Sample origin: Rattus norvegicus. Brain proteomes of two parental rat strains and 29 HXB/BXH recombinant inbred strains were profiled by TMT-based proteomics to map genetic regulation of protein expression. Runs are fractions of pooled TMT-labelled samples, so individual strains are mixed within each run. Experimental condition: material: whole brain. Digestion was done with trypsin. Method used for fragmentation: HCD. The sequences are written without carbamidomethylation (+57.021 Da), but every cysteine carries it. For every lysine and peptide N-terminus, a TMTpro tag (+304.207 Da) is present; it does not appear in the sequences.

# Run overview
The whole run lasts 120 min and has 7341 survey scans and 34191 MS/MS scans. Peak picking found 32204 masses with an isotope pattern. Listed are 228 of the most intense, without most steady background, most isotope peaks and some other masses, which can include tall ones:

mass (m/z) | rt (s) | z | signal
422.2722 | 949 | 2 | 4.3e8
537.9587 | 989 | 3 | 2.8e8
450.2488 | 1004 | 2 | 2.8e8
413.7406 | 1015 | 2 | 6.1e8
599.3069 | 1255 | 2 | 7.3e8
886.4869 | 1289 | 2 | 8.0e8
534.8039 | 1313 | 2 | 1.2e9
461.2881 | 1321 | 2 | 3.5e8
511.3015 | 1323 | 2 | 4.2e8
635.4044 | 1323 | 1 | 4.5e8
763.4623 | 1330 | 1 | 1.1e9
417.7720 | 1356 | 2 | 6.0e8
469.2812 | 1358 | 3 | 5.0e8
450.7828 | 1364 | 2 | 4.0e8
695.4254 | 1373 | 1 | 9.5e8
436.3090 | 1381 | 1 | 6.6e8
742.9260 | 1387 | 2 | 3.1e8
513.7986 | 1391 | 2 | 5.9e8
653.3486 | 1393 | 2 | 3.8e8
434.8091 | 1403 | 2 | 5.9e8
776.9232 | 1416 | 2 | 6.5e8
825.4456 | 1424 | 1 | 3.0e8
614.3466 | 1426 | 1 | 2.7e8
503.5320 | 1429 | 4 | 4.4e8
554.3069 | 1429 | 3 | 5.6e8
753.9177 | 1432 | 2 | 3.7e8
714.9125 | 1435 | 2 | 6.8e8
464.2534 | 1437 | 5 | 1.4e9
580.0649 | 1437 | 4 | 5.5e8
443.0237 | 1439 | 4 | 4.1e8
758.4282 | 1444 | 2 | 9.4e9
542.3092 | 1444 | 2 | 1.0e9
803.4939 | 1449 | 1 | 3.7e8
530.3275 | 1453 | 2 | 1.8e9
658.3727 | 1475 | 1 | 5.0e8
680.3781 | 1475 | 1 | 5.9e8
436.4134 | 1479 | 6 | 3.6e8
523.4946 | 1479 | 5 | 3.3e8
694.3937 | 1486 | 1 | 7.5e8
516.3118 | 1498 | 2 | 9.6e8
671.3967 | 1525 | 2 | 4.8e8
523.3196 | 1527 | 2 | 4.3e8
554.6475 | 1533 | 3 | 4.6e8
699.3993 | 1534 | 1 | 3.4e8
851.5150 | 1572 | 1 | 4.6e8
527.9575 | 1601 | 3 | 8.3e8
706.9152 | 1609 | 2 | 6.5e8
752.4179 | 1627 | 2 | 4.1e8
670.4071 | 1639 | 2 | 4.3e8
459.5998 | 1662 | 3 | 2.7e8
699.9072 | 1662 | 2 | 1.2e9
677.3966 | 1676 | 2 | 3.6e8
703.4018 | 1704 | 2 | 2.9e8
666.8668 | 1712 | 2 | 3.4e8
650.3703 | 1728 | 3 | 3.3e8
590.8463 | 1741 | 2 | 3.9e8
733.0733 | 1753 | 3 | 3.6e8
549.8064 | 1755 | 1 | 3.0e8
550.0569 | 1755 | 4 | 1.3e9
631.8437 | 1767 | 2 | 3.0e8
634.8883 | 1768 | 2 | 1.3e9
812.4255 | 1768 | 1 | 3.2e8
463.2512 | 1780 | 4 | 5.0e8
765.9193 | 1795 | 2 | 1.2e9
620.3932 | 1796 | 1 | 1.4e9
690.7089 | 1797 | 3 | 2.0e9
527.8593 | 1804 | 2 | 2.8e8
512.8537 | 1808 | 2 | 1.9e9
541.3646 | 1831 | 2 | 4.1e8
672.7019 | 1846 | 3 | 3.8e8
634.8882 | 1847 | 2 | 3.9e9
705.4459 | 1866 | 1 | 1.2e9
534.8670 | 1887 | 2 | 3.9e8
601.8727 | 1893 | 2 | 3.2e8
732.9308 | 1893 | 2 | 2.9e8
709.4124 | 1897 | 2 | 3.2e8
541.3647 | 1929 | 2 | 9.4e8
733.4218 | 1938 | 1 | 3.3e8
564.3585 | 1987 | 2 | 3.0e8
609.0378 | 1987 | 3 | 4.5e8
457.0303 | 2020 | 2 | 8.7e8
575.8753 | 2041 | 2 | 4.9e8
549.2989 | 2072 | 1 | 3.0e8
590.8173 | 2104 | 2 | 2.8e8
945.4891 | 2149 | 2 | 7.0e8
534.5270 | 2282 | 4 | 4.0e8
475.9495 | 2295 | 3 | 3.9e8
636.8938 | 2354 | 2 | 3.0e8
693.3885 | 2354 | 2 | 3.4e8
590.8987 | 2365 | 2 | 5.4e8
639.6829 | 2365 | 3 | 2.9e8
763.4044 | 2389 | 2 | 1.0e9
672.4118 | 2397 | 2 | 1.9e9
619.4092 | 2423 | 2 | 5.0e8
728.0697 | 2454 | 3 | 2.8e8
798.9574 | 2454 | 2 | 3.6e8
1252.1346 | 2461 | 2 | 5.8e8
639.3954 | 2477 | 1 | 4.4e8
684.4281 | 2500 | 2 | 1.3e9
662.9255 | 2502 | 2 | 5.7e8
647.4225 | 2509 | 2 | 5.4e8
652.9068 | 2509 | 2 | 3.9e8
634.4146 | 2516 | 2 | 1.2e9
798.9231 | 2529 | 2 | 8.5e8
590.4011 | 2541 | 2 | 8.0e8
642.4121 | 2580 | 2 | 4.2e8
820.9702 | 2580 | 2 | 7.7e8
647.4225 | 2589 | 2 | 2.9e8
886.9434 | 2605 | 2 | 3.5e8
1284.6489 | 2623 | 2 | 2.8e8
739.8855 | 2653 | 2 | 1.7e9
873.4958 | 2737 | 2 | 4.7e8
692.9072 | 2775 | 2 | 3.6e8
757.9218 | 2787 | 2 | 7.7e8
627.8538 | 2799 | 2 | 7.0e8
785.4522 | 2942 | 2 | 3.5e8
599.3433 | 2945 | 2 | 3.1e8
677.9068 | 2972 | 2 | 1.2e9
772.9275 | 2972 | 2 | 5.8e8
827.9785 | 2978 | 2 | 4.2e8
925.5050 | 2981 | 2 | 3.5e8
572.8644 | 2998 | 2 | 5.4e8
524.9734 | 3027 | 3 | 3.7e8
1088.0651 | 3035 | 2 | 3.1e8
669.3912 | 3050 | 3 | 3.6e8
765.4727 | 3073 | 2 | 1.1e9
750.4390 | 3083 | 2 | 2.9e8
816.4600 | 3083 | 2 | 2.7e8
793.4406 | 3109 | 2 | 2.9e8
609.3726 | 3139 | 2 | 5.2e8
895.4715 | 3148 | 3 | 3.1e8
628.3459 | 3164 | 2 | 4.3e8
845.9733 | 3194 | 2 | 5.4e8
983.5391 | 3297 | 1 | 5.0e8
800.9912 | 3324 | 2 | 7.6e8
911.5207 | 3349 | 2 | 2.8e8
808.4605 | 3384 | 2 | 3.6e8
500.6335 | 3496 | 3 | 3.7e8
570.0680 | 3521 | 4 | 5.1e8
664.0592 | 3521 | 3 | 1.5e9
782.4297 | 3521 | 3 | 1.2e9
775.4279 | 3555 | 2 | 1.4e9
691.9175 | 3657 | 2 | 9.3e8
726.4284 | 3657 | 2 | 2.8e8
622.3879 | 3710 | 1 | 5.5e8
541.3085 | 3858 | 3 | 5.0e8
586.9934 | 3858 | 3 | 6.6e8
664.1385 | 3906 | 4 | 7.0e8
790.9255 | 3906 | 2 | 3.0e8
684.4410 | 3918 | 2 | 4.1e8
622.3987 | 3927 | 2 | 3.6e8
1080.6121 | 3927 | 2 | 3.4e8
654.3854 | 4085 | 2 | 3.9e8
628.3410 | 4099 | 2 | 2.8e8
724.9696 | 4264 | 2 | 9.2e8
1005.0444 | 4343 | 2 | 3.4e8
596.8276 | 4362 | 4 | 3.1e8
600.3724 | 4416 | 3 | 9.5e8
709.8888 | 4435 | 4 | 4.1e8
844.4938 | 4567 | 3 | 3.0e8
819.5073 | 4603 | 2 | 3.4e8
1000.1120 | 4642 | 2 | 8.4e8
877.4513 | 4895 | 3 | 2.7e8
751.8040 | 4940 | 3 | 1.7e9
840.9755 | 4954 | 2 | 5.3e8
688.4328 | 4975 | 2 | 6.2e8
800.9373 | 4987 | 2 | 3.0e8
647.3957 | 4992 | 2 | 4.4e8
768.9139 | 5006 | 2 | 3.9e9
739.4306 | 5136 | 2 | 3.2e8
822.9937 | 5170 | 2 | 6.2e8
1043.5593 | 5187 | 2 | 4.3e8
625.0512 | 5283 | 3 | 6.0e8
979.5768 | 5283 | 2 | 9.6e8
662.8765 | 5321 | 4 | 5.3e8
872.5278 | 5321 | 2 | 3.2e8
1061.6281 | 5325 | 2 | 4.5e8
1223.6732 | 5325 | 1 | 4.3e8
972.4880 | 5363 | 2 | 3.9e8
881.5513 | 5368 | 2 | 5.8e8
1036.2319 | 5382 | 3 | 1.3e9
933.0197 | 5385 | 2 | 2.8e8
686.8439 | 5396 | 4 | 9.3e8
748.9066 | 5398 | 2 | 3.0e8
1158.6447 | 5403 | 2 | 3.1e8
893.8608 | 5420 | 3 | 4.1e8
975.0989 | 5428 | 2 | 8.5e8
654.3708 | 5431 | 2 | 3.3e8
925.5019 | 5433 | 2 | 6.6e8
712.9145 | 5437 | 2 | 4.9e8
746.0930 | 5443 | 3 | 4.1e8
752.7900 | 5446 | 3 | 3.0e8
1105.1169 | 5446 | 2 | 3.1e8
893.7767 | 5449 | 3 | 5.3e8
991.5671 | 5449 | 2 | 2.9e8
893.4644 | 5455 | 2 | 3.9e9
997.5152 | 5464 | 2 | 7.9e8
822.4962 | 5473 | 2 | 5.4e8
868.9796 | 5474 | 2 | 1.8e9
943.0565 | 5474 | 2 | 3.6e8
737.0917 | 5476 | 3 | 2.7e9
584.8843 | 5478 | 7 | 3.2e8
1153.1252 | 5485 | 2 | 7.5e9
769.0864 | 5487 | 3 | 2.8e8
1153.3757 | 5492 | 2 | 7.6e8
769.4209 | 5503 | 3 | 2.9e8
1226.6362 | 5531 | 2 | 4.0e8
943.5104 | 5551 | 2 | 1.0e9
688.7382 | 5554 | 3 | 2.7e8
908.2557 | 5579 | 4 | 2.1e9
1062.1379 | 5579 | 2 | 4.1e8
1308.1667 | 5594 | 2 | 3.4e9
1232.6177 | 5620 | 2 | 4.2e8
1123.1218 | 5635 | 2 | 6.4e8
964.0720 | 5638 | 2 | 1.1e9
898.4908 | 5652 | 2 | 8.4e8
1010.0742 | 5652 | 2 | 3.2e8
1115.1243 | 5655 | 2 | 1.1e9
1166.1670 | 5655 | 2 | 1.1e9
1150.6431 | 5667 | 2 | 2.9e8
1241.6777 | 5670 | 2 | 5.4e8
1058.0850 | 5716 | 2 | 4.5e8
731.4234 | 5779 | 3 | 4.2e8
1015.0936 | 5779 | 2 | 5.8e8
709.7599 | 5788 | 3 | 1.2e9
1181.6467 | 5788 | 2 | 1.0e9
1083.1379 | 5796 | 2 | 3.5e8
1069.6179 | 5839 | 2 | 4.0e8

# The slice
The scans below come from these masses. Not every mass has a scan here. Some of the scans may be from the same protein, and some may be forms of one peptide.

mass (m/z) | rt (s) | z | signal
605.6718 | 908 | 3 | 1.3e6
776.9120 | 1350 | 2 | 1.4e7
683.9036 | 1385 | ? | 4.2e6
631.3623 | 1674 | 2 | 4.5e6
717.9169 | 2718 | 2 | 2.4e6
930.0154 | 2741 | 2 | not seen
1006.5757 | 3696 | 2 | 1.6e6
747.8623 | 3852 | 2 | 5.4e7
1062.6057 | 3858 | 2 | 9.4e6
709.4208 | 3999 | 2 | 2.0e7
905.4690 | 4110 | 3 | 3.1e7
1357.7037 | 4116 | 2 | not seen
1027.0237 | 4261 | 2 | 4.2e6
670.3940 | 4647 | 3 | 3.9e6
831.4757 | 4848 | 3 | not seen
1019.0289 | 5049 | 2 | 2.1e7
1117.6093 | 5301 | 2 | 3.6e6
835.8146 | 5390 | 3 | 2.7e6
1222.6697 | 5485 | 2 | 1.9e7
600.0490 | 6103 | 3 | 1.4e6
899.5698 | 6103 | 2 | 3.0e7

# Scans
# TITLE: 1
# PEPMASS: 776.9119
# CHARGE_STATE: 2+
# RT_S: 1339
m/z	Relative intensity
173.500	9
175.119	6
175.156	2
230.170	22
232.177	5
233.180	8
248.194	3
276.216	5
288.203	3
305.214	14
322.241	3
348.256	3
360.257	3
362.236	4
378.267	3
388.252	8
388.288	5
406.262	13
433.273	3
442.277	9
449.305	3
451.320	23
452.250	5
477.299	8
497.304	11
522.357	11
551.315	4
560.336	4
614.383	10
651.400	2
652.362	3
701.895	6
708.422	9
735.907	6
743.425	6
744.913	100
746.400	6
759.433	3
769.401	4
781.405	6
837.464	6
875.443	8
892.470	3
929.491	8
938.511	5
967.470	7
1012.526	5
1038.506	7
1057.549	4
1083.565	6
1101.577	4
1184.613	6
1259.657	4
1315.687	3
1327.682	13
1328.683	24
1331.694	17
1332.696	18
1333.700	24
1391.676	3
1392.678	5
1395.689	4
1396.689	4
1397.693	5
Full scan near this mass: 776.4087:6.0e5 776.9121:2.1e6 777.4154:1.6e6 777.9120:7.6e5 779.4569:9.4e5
Candidate sequences: {"M(+15.99)YTEGEAK": "90%"}
Source protein: Acylphosphatase-2 (Acyp2, P35745)
Fragment matches:
intact tag 305.214
y1+ 451.320
b1+ 452.250
y2+ 522.357
b2-CH4SO+ 551.315
y3+ 651.400
b3-CH4SO+ 652.362
y4+ 708.422
parent-CH4SO++ 744.913
b4-CH4SO+ 781.405
y5+ 837.464
y6+ 938.511
b6-CH4SO+ 967.470
b7-CH4SO+ 1038.506
y7-H2O+ 1083.565
y7+ 1101.577

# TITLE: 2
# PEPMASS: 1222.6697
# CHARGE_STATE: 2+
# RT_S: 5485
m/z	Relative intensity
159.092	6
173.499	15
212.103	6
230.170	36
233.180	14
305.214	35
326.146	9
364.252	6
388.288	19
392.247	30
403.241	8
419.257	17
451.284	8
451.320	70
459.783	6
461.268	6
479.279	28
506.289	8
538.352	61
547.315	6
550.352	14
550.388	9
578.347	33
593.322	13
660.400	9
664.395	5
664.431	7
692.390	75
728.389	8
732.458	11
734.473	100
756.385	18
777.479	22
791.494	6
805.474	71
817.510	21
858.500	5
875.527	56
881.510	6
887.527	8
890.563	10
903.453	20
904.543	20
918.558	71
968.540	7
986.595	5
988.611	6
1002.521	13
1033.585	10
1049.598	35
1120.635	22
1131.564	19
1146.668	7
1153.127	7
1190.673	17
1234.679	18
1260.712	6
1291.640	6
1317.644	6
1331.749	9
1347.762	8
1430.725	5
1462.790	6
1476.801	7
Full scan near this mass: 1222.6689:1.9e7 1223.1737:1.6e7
Candidate sequences: {"SSVNLLMANLESM(+15.99)PVSK": "99%"}
Source protein: Calcium-dependent secretion activator 1 (Cadps, Q62717)
Fragment matches:
intact tag 305.214
a1+ 364.252
b1+ 392.247
a2+ 451.284
y1+ 451.320
b2-H2O+ 461.268
b2+ 479.279
y2+ 538.352
a3+ 550.352
b3+ 578.347
a4+ 664.395
b4+ 692.390
y4+ 734.473
a5+ 777.479
b5+ 805.474
y5-CH4SO+ 817.510
y5+ 881.510
a6+ 890.563
y6-CH4SO+ 904.543
b6+ 918.558
y6+ 968.540
y7-CH4SO+ 1033.585
b7+ 1049.598
b8+ 1120.635
y8-CH4SO+ 1146.668
parent-CH4SO++ 1190.673
b9+ 1234.679
y9-CH4SO+ 1260.712
y10-CH4SO+ 1331.749
b10+ 1347.762
y11-CH4SO+ 1462.790
b11+ 1476.801

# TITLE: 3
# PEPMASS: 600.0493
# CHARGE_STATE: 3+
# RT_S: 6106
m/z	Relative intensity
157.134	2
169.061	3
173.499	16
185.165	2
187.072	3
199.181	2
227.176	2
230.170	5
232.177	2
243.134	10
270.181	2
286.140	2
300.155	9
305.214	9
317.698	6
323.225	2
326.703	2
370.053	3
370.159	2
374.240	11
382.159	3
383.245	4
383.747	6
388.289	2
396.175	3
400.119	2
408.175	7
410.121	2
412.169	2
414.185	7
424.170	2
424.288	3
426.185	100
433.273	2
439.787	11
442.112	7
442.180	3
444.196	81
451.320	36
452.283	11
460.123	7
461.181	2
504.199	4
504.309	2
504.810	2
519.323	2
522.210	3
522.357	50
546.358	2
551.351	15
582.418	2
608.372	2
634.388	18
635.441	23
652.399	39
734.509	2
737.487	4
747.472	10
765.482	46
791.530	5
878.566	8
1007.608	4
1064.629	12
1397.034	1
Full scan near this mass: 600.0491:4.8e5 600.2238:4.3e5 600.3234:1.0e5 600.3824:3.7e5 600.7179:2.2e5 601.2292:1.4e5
Candidate sequences: {"FVTILEGVLAK": "99%"}
Source protein: Calcium-dependent secretion activator 1 (Cadps, Q62717)
Fragment matches:
int EG-H2O 169.061
int EG 187.072
int IL-CO 199.181
int IL 227.176
int LE 243.134
int GVL 270.181
int EGV 286.140
int LEG 300.155
intact tag 305.214
a1+ 424.288
y1+ 451.320
b1+ 452.283
y2+ 522.357
b2+ 551.351
b3-H2O+ 634.388
y3+ 635.441
b3+ 652.399
y4+ 734.509
a4+ 737.487
b4-H2O+ 747.472
b4+ 765.482
y5+ 791.530
b5+ 878.566
b6+ 1007.608
b7+ 1064.629

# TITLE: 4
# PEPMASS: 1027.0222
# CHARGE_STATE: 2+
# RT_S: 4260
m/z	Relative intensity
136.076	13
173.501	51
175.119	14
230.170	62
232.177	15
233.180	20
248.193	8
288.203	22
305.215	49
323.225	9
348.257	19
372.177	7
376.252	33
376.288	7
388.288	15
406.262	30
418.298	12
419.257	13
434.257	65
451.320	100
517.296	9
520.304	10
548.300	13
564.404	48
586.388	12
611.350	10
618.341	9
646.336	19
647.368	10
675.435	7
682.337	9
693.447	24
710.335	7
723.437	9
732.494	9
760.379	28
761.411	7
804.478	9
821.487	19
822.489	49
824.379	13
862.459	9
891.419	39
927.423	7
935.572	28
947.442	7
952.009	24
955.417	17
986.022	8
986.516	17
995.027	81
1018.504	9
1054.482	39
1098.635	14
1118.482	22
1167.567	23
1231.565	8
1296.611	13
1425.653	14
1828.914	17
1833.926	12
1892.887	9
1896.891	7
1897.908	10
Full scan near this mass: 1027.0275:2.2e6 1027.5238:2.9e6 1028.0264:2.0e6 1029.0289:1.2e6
Candidate sequences: {"EM(+15.99)ENMYIEELK": "99%"}
Source protein: Calcium-dependent secretion activator 1 (Cadps, Q62717)
Fragment matches:
imm(Y) 136.076
intact tag 305.215
int IEE 372.177
a1+ 406.262
b1+ 434.257
y1+ 451.320
b2-CH4SO+ 517.296
y2+ 564.404
b3-CH4SO+ 646.336
y3-H2O+ 675.435
a3+ 682.337
y3+ 693.447
b3+ 710.335
b4-CH4SO+ 760.379
y4-H2O+ 804.478
y4+ 822.489
b4+ 824.379
b5-CH4SO+ 891.419
a5+ 927.423
y5+ 935.572
b5+ 955.417
parent-CH4SO++ 995.027
parent-NH3++ 1018.504
b6-CH4SO+ 1054.482
y6+ 1098.635
b6+ 1118.482
b7-CH4SO+ 1167.567
b7+ 1231.565
b8-CH4SO+ 1296.611
b9-CH4SO+ 1425.653

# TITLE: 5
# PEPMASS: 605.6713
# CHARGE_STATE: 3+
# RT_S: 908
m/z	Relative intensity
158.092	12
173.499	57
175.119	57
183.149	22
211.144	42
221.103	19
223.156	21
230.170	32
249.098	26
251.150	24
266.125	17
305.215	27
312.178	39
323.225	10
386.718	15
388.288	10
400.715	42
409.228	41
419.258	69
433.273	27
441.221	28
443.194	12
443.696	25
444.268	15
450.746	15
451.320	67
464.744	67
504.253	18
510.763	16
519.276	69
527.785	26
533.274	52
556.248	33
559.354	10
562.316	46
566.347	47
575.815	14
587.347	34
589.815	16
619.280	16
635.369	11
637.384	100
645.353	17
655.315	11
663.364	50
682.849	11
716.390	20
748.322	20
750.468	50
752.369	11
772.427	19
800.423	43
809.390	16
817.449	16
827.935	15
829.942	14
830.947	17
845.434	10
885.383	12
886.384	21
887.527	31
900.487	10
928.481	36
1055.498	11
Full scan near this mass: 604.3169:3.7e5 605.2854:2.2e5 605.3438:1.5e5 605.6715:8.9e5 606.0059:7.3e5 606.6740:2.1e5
Candidate sequences: {"QETHQHLADK": "99%"}
Source protein: Small ribosomal subunit protein uS5m (Mrps5, D3ZYT2)
Fragment matches:
int HL-CO 223.156
int HL 251.150
int HQ 266.125
intact tag 305.215
b4++ 400.715
b1+ 433.273
y5++ 444.268
y1+ 451.320
b5++ 464.744
b6++ 533.274
b2+ 562.316
y2+ 566.347
b7++ 589.815
a3+ 635.369
y3+ 637.384
b3-H2O+ 645.353
b3+ 663.364
b9++ 682.849
y4+ 750.468
a4+ 772.427
b4+ 800.423
y5+ 887.527
a5+ 900.487
b5+ 928.481

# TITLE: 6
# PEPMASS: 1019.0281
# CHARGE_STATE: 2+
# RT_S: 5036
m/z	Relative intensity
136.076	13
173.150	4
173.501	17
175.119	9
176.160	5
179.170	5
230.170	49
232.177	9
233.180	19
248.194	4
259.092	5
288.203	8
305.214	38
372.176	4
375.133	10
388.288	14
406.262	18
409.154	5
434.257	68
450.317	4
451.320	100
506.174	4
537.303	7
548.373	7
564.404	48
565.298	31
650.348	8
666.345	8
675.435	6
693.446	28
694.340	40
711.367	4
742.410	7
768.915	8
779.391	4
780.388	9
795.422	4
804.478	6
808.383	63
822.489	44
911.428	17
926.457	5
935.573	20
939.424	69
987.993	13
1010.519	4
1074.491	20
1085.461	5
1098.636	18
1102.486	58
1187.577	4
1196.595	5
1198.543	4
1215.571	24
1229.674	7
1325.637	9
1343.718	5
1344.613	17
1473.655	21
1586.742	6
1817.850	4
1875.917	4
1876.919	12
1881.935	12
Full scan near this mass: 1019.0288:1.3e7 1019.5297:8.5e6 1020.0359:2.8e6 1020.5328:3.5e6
Against scan 4, the neutral mass is about 15.99 Da lighter. Shared peaks include scan 4's b1+, y1+, y2+, y3+, y4+, y5+ and y6+. Shifted by that mass: that scan's b3+ to 694.340, b4+ to 808.383, b5+ to 939.424, b6+ to 1102.486, b7+ to 1215.571.
Candidate sequences: {"EMENMYIEELK": "99%"}
Source protein: Calcium-dependent secretion activator 1 (Cadps, Q62717)
Fragment matches:
imm(Y) 136.076
int EE 259.092
intact tag 305.214
int IEE 372.176
int MEN 375.133
a1+ 406.262
int NMY 409.154
b1+ 434.257
y1+ 451.320
int MENM 506.174
a2+ 537.303
y2+ 564.404
b2+ 565.298
a3+ 666.345
y3-H2O+ 675.435
y3+ 693.446
b3+ 694.340
a4+ 780.388
y4-H2O+ 804.478
b4+ 808.383
y4+ 822.489
a5+ 911.428
y5+ 935.573
b5+ 939.424
parent-NH3++ 1010.519
a6+ 1074.491
b6-NH3+ 1085.461
y6+ 1098.636
b6+ 1102.486
a7+ 1187.577
b7-NH3+ 1198.543
b7+ 1215.571
y7+ 1229.674
y8+ 1343.718
b8+ 1344.613
b9+ 1473.655
b10+ 1586.742

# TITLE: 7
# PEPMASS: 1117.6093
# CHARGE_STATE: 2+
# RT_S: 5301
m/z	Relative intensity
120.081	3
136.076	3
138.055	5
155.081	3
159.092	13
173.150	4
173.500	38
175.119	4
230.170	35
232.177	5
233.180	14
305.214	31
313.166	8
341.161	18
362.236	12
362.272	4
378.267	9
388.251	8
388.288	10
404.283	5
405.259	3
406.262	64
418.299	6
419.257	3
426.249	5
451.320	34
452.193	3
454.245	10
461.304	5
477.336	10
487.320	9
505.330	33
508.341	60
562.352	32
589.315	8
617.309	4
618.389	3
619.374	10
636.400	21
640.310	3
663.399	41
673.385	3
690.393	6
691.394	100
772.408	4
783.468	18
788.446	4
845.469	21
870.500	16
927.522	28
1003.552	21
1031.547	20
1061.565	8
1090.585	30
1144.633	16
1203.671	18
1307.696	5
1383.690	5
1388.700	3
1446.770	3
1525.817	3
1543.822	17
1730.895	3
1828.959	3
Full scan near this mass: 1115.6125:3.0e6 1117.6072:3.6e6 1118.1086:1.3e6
Candidate sequences: {"TVGEPGWLYGSFQGK": "99%"}
Source protein: Intersectin 2 (Itsn2, A0A8I6A8K6)
Fragment matches:
imm(F) 120.081
imm(Y) 136.076
int PG 155.081
imm(W) 159.092
intact tag 305.214
int PGW 341.161
a1+ 378.267
b1+ 406.262
y1+ 451.320
int PGWL 454.245
a2+ 477.336
b2-H2O+ 487.320
b2+ 505.330
y2+ 508.341
b3+ 562.352
int PGWLY 617.309
y3-H2O+ 618.389
y3-NH3+ 619.374
y3+ 636.400
a4+ 663.399
b4-H2O+ 673.385
b4+ 691.394
y11++ 772.408
y4+ 783.468
b5+ 788.446
b6+ 845.469
y5+ 870.500
y6+ 927.522
a7+ 1003.552
b7+ 1031.547
y7+ 1090.585
b8+ 1144.633
y8+ 1203.671
b9+ 1307.696
y10+ 1446.770
y11-H2O+ 1525.817
y11+ 1543.822
y14+ 1828.959

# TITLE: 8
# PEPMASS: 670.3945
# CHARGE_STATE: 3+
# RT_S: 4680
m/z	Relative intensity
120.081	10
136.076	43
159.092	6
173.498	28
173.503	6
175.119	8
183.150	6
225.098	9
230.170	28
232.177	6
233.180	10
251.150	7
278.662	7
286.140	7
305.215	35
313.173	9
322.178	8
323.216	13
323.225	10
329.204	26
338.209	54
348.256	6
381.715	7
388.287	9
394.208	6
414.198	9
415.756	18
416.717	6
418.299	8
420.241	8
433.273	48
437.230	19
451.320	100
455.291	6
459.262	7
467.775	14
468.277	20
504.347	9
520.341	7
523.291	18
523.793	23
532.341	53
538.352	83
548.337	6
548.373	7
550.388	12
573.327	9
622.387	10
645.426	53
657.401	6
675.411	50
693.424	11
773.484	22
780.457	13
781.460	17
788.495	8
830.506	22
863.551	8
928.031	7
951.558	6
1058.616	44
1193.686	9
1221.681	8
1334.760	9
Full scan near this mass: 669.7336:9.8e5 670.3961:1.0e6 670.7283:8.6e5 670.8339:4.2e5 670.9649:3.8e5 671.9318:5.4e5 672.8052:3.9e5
Candidate sequences: {"QVLQGLDYLHSK": "99%"}
Source protein: non-specific serine/threonine protein kinase (Srpk2, A0A8I5ZPE5)
Fragment matches:
imm(Y) 136.076
int HS 225.098
int LH 251.150
int GLD 286.140
intact tag 305.215
y3-H2O++ 329.204
y3++ 338.209
int QGLD 414.198
b1+ 433.273
y1+ 451.320
a2+ 504.347
y2-H2O+ 520.341
b2+ 532.341
y2+ 538.352
b3+ 645.426
y3-H2O+ 657.401
y3+ 675.411
b4+ 773.484
y4+ 788.495
b5+ 830.506
y5+ 951.558
b7+ 1058.616
a8+ 1193.686
b8+ 1221.681
b9+ 1334.760

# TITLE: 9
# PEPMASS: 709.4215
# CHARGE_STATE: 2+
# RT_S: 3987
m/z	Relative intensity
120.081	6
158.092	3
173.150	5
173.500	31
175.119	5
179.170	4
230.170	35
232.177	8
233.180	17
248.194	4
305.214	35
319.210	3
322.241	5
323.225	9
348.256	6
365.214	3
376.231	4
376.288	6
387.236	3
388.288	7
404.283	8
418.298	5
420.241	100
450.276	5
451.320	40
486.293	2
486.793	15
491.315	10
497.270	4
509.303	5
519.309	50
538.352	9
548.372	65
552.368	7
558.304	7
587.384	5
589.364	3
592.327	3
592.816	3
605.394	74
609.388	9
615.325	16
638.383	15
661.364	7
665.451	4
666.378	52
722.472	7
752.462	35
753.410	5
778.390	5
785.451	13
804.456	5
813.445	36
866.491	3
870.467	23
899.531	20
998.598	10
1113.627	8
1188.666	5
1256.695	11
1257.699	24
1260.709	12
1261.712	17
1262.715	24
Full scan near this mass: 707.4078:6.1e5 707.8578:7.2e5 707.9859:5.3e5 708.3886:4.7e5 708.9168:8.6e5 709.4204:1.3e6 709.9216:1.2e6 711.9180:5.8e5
Candidate sequences: {"DVFFGPK": "99%"}
Source protein: Scrapie-responsive protein 1 (Scrg1, Q9Z0K6)
Fragment matches:
imm(F) 120.081
intact tag 305.214
b1+ 420.241
y1+ 451.320
a2+ 491.315
b2+ 519.309
y2+ 548.372
y3-H2O+ 587.384
y3+ 605.394
a3+ 638.383
b3+ 666.378
y4+ 752.462
a4+ 785.451
b4+ 813.445
b5+ 870.467
y5+ 899.531
y6+ 998.598

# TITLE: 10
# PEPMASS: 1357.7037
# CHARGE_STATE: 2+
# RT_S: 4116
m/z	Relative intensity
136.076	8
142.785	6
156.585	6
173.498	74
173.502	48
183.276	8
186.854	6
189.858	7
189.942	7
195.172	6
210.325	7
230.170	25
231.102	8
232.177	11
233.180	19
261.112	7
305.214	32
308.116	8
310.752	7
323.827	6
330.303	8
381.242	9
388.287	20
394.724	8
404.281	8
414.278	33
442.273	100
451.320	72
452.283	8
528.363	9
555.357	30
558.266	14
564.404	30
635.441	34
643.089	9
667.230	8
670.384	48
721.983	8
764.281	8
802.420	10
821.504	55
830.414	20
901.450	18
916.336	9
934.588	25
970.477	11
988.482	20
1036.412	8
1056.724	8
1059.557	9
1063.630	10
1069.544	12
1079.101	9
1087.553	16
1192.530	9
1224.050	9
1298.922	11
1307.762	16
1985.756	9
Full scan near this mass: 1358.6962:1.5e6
Candidate sequences: {"HIDCASVYGNETEIGEALK": "99%"}
Source protein: Aldo-keto reductase family 1 member A1 (Akr1a1, P51635)
Fragment matches:
imm(Y) 136.076
intact tag 305.214
a1+ 414.278
b1+ 442.273
y1+ 451.320
b2+ 555.357
y2+ 564.404
y3+ 635.441
b3+ 670.384
a4+ 802.420
y5+ 821.504
b4+ 830.414
b5+ 901.450
y6+ 934.588
b6-H2O+ 970.477
b6+ 988.482
a7+ 1059.557
y7+ 1063.630
b7-H2O+ 1069.544
b7+ 1087.553

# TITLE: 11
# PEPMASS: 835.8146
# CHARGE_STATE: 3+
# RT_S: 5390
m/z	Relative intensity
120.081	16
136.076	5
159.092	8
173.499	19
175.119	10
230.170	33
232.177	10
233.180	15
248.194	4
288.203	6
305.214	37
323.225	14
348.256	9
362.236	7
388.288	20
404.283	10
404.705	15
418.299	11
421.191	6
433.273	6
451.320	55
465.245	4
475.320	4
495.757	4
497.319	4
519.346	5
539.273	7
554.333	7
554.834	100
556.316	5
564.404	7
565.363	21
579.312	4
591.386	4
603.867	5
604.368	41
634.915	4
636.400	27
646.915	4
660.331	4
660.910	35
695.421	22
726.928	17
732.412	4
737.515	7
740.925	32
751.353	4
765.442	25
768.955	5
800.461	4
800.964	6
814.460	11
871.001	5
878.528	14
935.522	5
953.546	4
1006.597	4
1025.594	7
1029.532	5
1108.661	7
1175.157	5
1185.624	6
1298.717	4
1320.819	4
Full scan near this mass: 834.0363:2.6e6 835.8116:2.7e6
Candidate sequences: {"KQQDVLCFLEANK": "99%"}
Source protein: SH3 domain-binding glutamic acid-rich-like protein 1 (Sh3bgrl, A0A8I6GHH3)
Fragment matches:
imm(F) 120.081
intact tag 305.214
int LCF 421.191
y1+ 451.320
b3++ 497.319
b4++ 554.834
y2+ 565.363
b5++ 604.368
y3+ 636.400
b6++ 660.910
b7-NH3++ 732.412
b1+ 737.515
b7++ 740.925
y4+ 765.442
b8++ 814.460
b9++ 871.001
y5+ 878.528
b10++ 935.522
y6+ 1025.594
b4+ 1108.661
y7+ 1185.624
y8+ 1298.717
b6+ 1320.819

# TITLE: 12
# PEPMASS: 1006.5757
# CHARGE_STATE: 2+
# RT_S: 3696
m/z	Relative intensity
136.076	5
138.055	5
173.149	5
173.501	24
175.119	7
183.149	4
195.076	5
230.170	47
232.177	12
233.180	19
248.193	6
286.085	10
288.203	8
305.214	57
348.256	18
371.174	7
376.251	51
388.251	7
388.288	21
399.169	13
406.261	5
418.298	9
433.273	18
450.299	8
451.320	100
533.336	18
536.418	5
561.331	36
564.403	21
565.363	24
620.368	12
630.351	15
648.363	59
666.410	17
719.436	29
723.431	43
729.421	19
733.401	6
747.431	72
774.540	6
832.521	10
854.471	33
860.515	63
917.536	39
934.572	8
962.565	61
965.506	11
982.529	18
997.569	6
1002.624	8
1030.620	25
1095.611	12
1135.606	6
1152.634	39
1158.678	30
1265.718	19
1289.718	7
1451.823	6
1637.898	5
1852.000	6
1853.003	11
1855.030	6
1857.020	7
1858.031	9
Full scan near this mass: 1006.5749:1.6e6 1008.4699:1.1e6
Candidate sequences: {"AGQSVIGLQMGTNK": "99%"}
Source protein: Calponin-3 (Cnn3, P37397)
Fragment matches:
intact tag 305.214
a1+ 348.256
b1+ 376.251
b2+ 433.273
y1+ 451.320
a3+ 533.336
b3+ 561.331
y2+ 565.363
a4+ 620.368
b4-H2O+ 630.351
b4+ 648.363
y3+ 666.410
a5+ 719.436
y4+ 723.431
b5-H2O+ 729.421
b5+ 747.431
a6+ 832.521
y5+ 854.471
b6+ 860.515
b7+ 917.536
y6-NH3+ 965.506
y6+ 982.529
parent-H2O++ 997.569
a8+ 1002.624
b8+ 1030.620
y7+ 1095.611
y8-NH3+ 1135.606
y8+ 1152.634
b9+ 1158.678
y9+ 1265.718
b10+ 1289.718
y11+ 1451.823

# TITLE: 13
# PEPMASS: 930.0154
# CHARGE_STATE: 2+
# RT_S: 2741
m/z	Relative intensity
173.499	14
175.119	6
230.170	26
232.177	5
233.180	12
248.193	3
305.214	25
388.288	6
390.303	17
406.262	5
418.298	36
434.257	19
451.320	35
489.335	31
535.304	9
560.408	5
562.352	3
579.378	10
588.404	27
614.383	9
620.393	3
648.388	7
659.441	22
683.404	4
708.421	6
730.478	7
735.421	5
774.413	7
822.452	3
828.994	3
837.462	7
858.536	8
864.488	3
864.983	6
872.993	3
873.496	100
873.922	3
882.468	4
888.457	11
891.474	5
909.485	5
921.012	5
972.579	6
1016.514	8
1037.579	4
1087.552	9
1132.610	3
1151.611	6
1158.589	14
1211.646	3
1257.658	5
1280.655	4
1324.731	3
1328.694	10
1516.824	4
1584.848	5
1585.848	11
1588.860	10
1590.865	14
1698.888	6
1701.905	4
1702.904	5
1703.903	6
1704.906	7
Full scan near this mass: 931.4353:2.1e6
Candidate sequences: {"ETLSSSLEEQK": "99%"}
Source protein: Thyroid hormone receptor interactor 11 (Trip11, A0A8I5ZKA2)
Fragment matches:
intact tag 305.214
a1+ 406.262
b1+ 434.257
y1+ 451.320
b2+ 535.304
y2-NH3+ 562.352
y2+ 579.378
a3+ 620.393
b3+ 648.388
y3+ 708.421
b4+ 735.421
b5+ 822.452
y4+ 837.462
b6-H2O+ 891.474
b6+ 909.485
parent-H2O++ 921.012
y6+ 1037.579
b8+ 1151.611
y8+ 1211.646
b9+ 1280.655
y9+ 1324.731

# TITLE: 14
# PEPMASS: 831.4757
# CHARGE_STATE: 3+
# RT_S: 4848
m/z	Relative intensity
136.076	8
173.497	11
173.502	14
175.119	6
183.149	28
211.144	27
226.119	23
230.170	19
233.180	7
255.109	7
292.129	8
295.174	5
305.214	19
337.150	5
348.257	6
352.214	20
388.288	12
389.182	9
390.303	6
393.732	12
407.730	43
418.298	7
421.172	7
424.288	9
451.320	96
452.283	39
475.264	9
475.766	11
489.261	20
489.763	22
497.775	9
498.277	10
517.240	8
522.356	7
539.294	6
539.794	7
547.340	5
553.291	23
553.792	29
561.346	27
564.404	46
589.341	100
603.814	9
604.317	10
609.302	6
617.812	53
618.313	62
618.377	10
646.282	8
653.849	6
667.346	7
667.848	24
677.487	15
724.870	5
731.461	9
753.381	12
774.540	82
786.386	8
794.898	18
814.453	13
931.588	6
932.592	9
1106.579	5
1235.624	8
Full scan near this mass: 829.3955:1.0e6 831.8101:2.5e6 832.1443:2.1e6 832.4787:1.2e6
Candidate sequences: {"FHPQYQEVNGTLPLIK": "99%"}
Source protein: Sacsin (Sacs, D4A1D3)
Fragment matches:
imm(Y) 136.076
int LP-CO 183.149
int LP 211.144
int PQ 226.119
int QY 292.129
b2++ 295.174
intact tag 305.214
int PQY 389.182
b4++ 407.730
int YQE 421.172
a1+ 424.288
y1+ 451.320
b1+ 452.283
b5++ 489.261
b5++ isotope 489.763
int PQYQ 517.240
b6++ 553.291
b6++ isotope 553.792
a2+ 561.346
y2+ 564.404
b2+ 589.341
b7-NH3++ 609.302
b7++ 617.812
b7++ isotope 618.313
int PQYQE 646.282
b8++ 667.346
y3+ 677.487
y4+ 774.540
b4+ 814.453

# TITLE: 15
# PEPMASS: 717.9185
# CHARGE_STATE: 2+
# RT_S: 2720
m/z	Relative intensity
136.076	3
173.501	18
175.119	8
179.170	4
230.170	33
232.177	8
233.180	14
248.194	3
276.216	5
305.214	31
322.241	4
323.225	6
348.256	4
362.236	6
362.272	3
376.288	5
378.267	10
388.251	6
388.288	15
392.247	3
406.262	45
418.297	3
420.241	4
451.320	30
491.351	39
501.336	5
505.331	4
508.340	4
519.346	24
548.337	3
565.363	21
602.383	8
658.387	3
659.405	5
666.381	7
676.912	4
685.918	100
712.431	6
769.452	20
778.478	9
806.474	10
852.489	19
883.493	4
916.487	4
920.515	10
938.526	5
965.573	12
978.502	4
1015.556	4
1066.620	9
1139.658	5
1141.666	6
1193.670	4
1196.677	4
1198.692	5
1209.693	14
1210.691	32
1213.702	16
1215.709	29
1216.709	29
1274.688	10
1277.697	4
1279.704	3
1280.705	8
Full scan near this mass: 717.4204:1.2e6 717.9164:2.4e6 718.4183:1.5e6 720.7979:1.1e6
Candidate sequences: {"TIM(+15.99)GFNK": "99%"}
Source protein: Very-long-chain 3-oxoacyl-CoA reductase (Hsd17b12, Q6P7R8)
Fragment matches:
intact tag 305.214
a1+ 378.267
b1+ 406.262
y1+ 451.320
a2+ 491.351
b2-H2O+ 501.336
b2+ 519.346
y2-NH3+ 548.337
y2+ 565.363
b3-CH4SO+ 602.383
b4-CH4SO+ 659.405
b3+ 666.381
parent-CH4SO++ 685.918
y3+ 712.431
y4+ 769.452
b5-CH4SO+ 806.474
y5-CH4SO+ 852.489
y5+ 916.487
b6-CH4SO+ 920.515
y6-CH4SO+ 965.573

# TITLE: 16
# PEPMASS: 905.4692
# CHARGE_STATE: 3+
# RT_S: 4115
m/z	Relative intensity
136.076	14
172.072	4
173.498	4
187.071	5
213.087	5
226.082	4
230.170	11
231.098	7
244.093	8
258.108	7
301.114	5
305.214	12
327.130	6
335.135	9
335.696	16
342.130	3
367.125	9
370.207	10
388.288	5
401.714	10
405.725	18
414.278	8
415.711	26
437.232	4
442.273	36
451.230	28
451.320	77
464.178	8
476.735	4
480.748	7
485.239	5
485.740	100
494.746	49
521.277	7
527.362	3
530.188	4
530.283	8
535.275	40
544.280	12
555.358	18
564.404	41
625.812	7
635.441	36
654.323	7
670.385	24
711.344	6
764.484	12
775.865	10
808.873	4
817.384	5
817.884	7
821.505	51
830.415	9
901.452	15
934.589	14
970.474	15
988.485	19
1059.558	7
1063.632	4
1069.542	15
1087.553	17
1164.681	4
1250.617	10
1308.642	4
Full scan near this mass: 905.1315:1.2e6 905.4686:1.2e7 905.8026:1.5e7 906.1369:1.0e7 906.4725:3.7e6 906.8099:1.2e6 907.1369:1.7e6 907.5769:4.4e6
The same neutral mass as scan 10, at another charge and at about the same time. The peaks in common include that scan's b6+, b7+, y1+, y2+, y3+, y5+, y6+ and y7+.
Candidate sequences: {"HIDCASVYGNETEIGEALK": "99%"}
Source protein: Aldo-keto reductase family 1 member A1 (Akr1a1, P51635)
Fragment matches:
imm(Y) 136.076
int GN 172.072
int GE 187.071
int ET-H2O 213.087
int NE-H2O 226.082
int ET 231.098
int NE 244.093
int GEA 258.108
int GNE 301.114
intact tag 305.214
int YGN 335.135
b3++ 335.696
a1+ 414.278
b4++ 415.711
b1+ 442.273
b5++ 451.230
y1+ 451.320
int YGNE 464.178
b6-H2O++ 485.740
b6++ 494.746
a2+ 527.362
b7-H2O++ 535.275
b7++ 544.280
b2+ 555.358
y2+ 564.404
b8++ 625.812
y3+ 635.441
b9++ 654.323
b3+ 670.385
b10++ 711.344
y4+ 764.484
b11++ 775.865
b12-H2O++ 817.384
b12-NH3++ 817.884
y5+ 821.505
b4+ 830.415
b5+ 901.452
y6+ 934.589
b6-H2O+ 970.474
b6+ 988.485
a7+ 1059.558
y7+ 1063.632
b7-H2O+ 1069.542
b7+ 1087.553
y8+ 1164.681
b8+ 1250.617

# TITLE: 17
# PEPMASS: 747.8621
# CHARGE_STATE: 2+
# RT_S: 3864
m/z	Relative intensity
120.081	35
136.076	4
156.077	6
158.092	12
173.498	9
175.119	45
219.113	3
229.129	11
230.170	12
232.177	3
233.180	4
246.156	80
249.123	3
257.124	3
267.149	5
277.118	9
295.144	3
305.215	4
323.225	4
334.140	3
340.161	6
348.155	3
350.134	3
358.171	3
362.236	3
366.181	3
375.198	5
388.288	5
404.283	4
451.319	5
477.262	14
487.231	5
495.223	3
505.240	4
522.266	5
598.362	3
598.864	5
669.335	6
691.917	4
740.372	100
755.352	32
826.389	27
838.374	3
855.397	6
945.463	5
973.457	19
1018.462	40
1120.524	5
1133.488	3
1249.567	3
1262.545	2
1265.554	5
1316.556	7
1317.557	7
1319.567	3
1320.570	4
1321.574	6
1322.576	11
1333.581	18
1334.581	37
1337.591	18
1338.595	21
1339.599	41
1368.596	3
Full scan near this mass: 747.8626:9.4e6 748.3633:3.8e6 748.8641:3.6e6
Candidate sequences: {"GDYDAFFEAR": "99%"}
Source protein: SH3 domain-binding glutamic acid-rich-like protein 1 (Sh3bgrl, A0A8I6GHH3)
Fragment matches:
imm(F) 120.081
imm(Y) 136.076
y1-NH3+ 158.092
y1+ 175.119
int AF 219.113
y2-NH3+ 229.129
y2+ 246.156
int FE-CO 249.123
int FF-CO 267.149
int FE 277.118
int FF 295.144
intact tag 305.215
int DAF 334.140
int FEA 348.155
int YDA 350.134
y3-NH3+ 358.171
b1+ 362.236
int AFF 366.181
y3+ 375.198
b2+ 477.262
int AFFE 495.223
y4-NH3+ 505.240
y4+ 522.266
y5+ 669.335
y6+ 740.372
b4+ 755.352
b5+ 826.389
y7-NH3+ 838.374
y7+ 855.397
a6+ 945.463
b6+ 973.457
y8+ 1018.462
b7+ 1120.524
y9+ 1133.488
b8+ 1249.567

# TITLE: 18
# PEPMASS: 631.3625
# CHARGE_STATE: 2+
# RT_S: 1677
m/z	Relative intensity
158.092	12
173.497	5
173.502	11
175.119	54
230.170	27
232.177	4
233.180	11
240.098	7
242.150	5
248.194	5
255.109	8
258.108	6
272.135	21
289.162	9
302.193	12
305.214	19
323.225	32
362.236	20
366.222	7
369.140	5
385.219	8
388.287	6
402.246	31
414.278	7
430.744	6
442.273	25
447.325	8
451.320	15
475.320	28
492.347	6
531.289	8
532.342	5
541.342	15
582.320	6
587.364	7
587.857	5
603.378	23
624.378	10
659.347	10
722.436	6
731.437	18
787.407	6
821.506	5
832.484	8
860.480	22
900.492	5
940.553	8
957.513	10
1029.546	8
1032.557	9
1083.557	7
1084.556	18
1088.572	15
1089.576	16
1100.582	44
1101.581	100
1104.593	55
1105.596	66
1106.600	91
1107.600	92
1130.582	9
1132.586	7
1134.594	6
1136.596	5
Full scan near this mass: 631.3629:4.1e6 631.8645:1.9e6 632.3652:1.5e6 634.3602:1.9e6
Candidate sequences: {"GLQQELNR": "99%"}
Source protein: DDHD domain containing 1 (Ddhd1, A0A8I5ZSB2)
Fragment matches:
y1-NH3+ 158.092
y1+ 175.119
y2-NH3+ 272.135
y2+ 289.162
intact tag 305.214
b1+ 362.236
y3-NH3+ 385.219
y3+ 402.246
a2+ 447.325
b2+ 475.320
y4+ 531.289
b3+ 603.378
y5+ 659.347
b4+ 731.437
y6+ 787.407
a5+ 832.484
b5+ 860.480
y7+ 900.492

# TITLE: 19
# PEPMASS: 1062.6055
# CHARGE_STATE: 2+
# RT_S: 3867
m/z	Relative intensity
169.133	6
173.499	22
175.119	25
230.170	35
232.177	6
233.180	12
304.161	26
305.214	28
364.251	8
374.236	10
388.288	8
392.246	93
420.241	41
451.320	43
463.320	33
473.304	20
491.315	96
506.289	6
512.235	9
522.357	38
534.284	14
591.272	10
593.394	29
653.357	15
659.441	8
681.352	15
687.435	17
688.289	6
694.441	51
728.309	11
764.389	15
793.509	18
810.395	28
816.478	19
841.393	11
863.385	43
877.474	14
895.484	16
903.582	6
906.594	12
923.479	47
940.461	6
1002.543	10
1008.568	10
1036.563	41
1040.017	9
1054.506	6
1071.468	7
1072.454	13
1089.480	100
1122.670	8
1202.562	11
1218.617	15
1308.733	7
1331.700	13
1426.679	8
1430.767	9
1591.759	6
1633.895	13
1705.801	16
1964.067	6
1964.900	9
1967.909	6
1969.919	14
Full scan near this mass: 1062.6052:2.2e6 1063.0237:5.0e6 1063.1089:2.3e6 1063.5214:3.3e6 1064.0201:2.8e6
Candidate sequences: {"SVPVEGESELVTAAK": "99%"}
Source protein: General vesicular transport factor p115 (Uso1, P41542)
Fragment matches:
intact tag 305.214
a1+ 364.251
b1+ 392.246
y1+ 451.320
a2+ 463.320
b2-H2O+ 473.304
b2+ 491.315
int PVEGE 512.235
y2+ 522.357
y3+ 593.394
a4+ 659.441
b4+ 687.435
y4+ 694.441
y5+ 793.509
b5+ 816.478
y6+ 906.594
b7+ 1002.543
y8+ 1122.670
b9+ 1218.617
y10+ 1308.733
b10+ 1331.700
b11+ 1430.767
y13+ 1633.895

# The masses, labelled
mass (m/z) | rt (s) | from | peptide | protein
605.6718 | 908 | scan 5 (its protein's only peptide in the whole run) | QETHQHLADK | Mrps5 (rests on one peptide)
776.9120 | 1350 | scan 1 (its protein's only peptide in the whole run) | M(+15.99)YTEGEAK | Acyp2 (rests on one peptide)
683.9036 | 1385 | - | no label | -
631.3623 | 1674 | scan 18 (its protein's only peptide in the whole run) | GLQQELNR | Ddhd1 (rests on one peptide)
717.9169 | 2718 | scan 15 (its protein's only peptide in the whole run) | TIM(+15.99)GFNK | Hsd17b12 (rests on one peptide)
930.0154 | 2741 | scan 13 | ETLSSSLEEQK | Trip11
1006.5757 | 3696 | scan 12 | AGQSVIGLQMGTNK | Cnn3
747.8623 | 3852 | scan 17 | GDYDAFFEAR | Sh3bgrl
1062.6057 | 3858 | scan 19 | SVPVEGESELVTAAK | Uso1
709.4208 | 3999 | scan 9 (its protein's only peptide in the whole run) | DVFFGPK | Scrg1 (rests on one peptide)
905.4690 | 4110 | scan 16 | HIDCASVYGNETEIGEALK | Akr1a1
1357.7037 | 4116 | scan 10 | HIDCASVYGNETEIGEALK | Akr1a1
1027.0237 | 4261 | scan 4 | EM(+15.99)ENMYIEELK | Cadps
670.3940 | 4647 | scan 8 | QVLQGLDYLHSK | Srpk2
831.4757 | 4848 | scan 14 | FHPQYQEVNGTLPLIK | Sacs
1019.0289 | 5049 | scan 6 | EMENMYIEELK | Cadps
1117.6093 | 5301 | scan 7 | TVGEPGWLYGSFQGK | Itsn2
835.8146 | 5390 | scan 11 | KQQDVLCFLEANK | Sh3bgrl
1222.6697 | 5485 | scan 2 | SSVNLLMANLESM(+15.99)PVSK | Cadps
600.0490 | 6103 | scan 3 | FVTILEGVLAK | Cadps
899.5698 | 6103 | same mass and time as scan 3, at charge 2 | FVTILEGVLAK | Cadps

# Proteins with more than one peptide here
- Scans 2, 3, 4 and 6: 3 peptides of Calcium-dependent secretion activator 1 (Cadps, Q62717). These scans cover residues 332-359 and 1121-1131 of its 1289 residues.
- Scans 11 and 17: 2 peptides of SH3 domain-binding glutamic acid-rich-like protein 1 (Sh3bgrl, A0A8I6GHH3). These scans cover residues 145-157 and 203-212 of its 240 residues.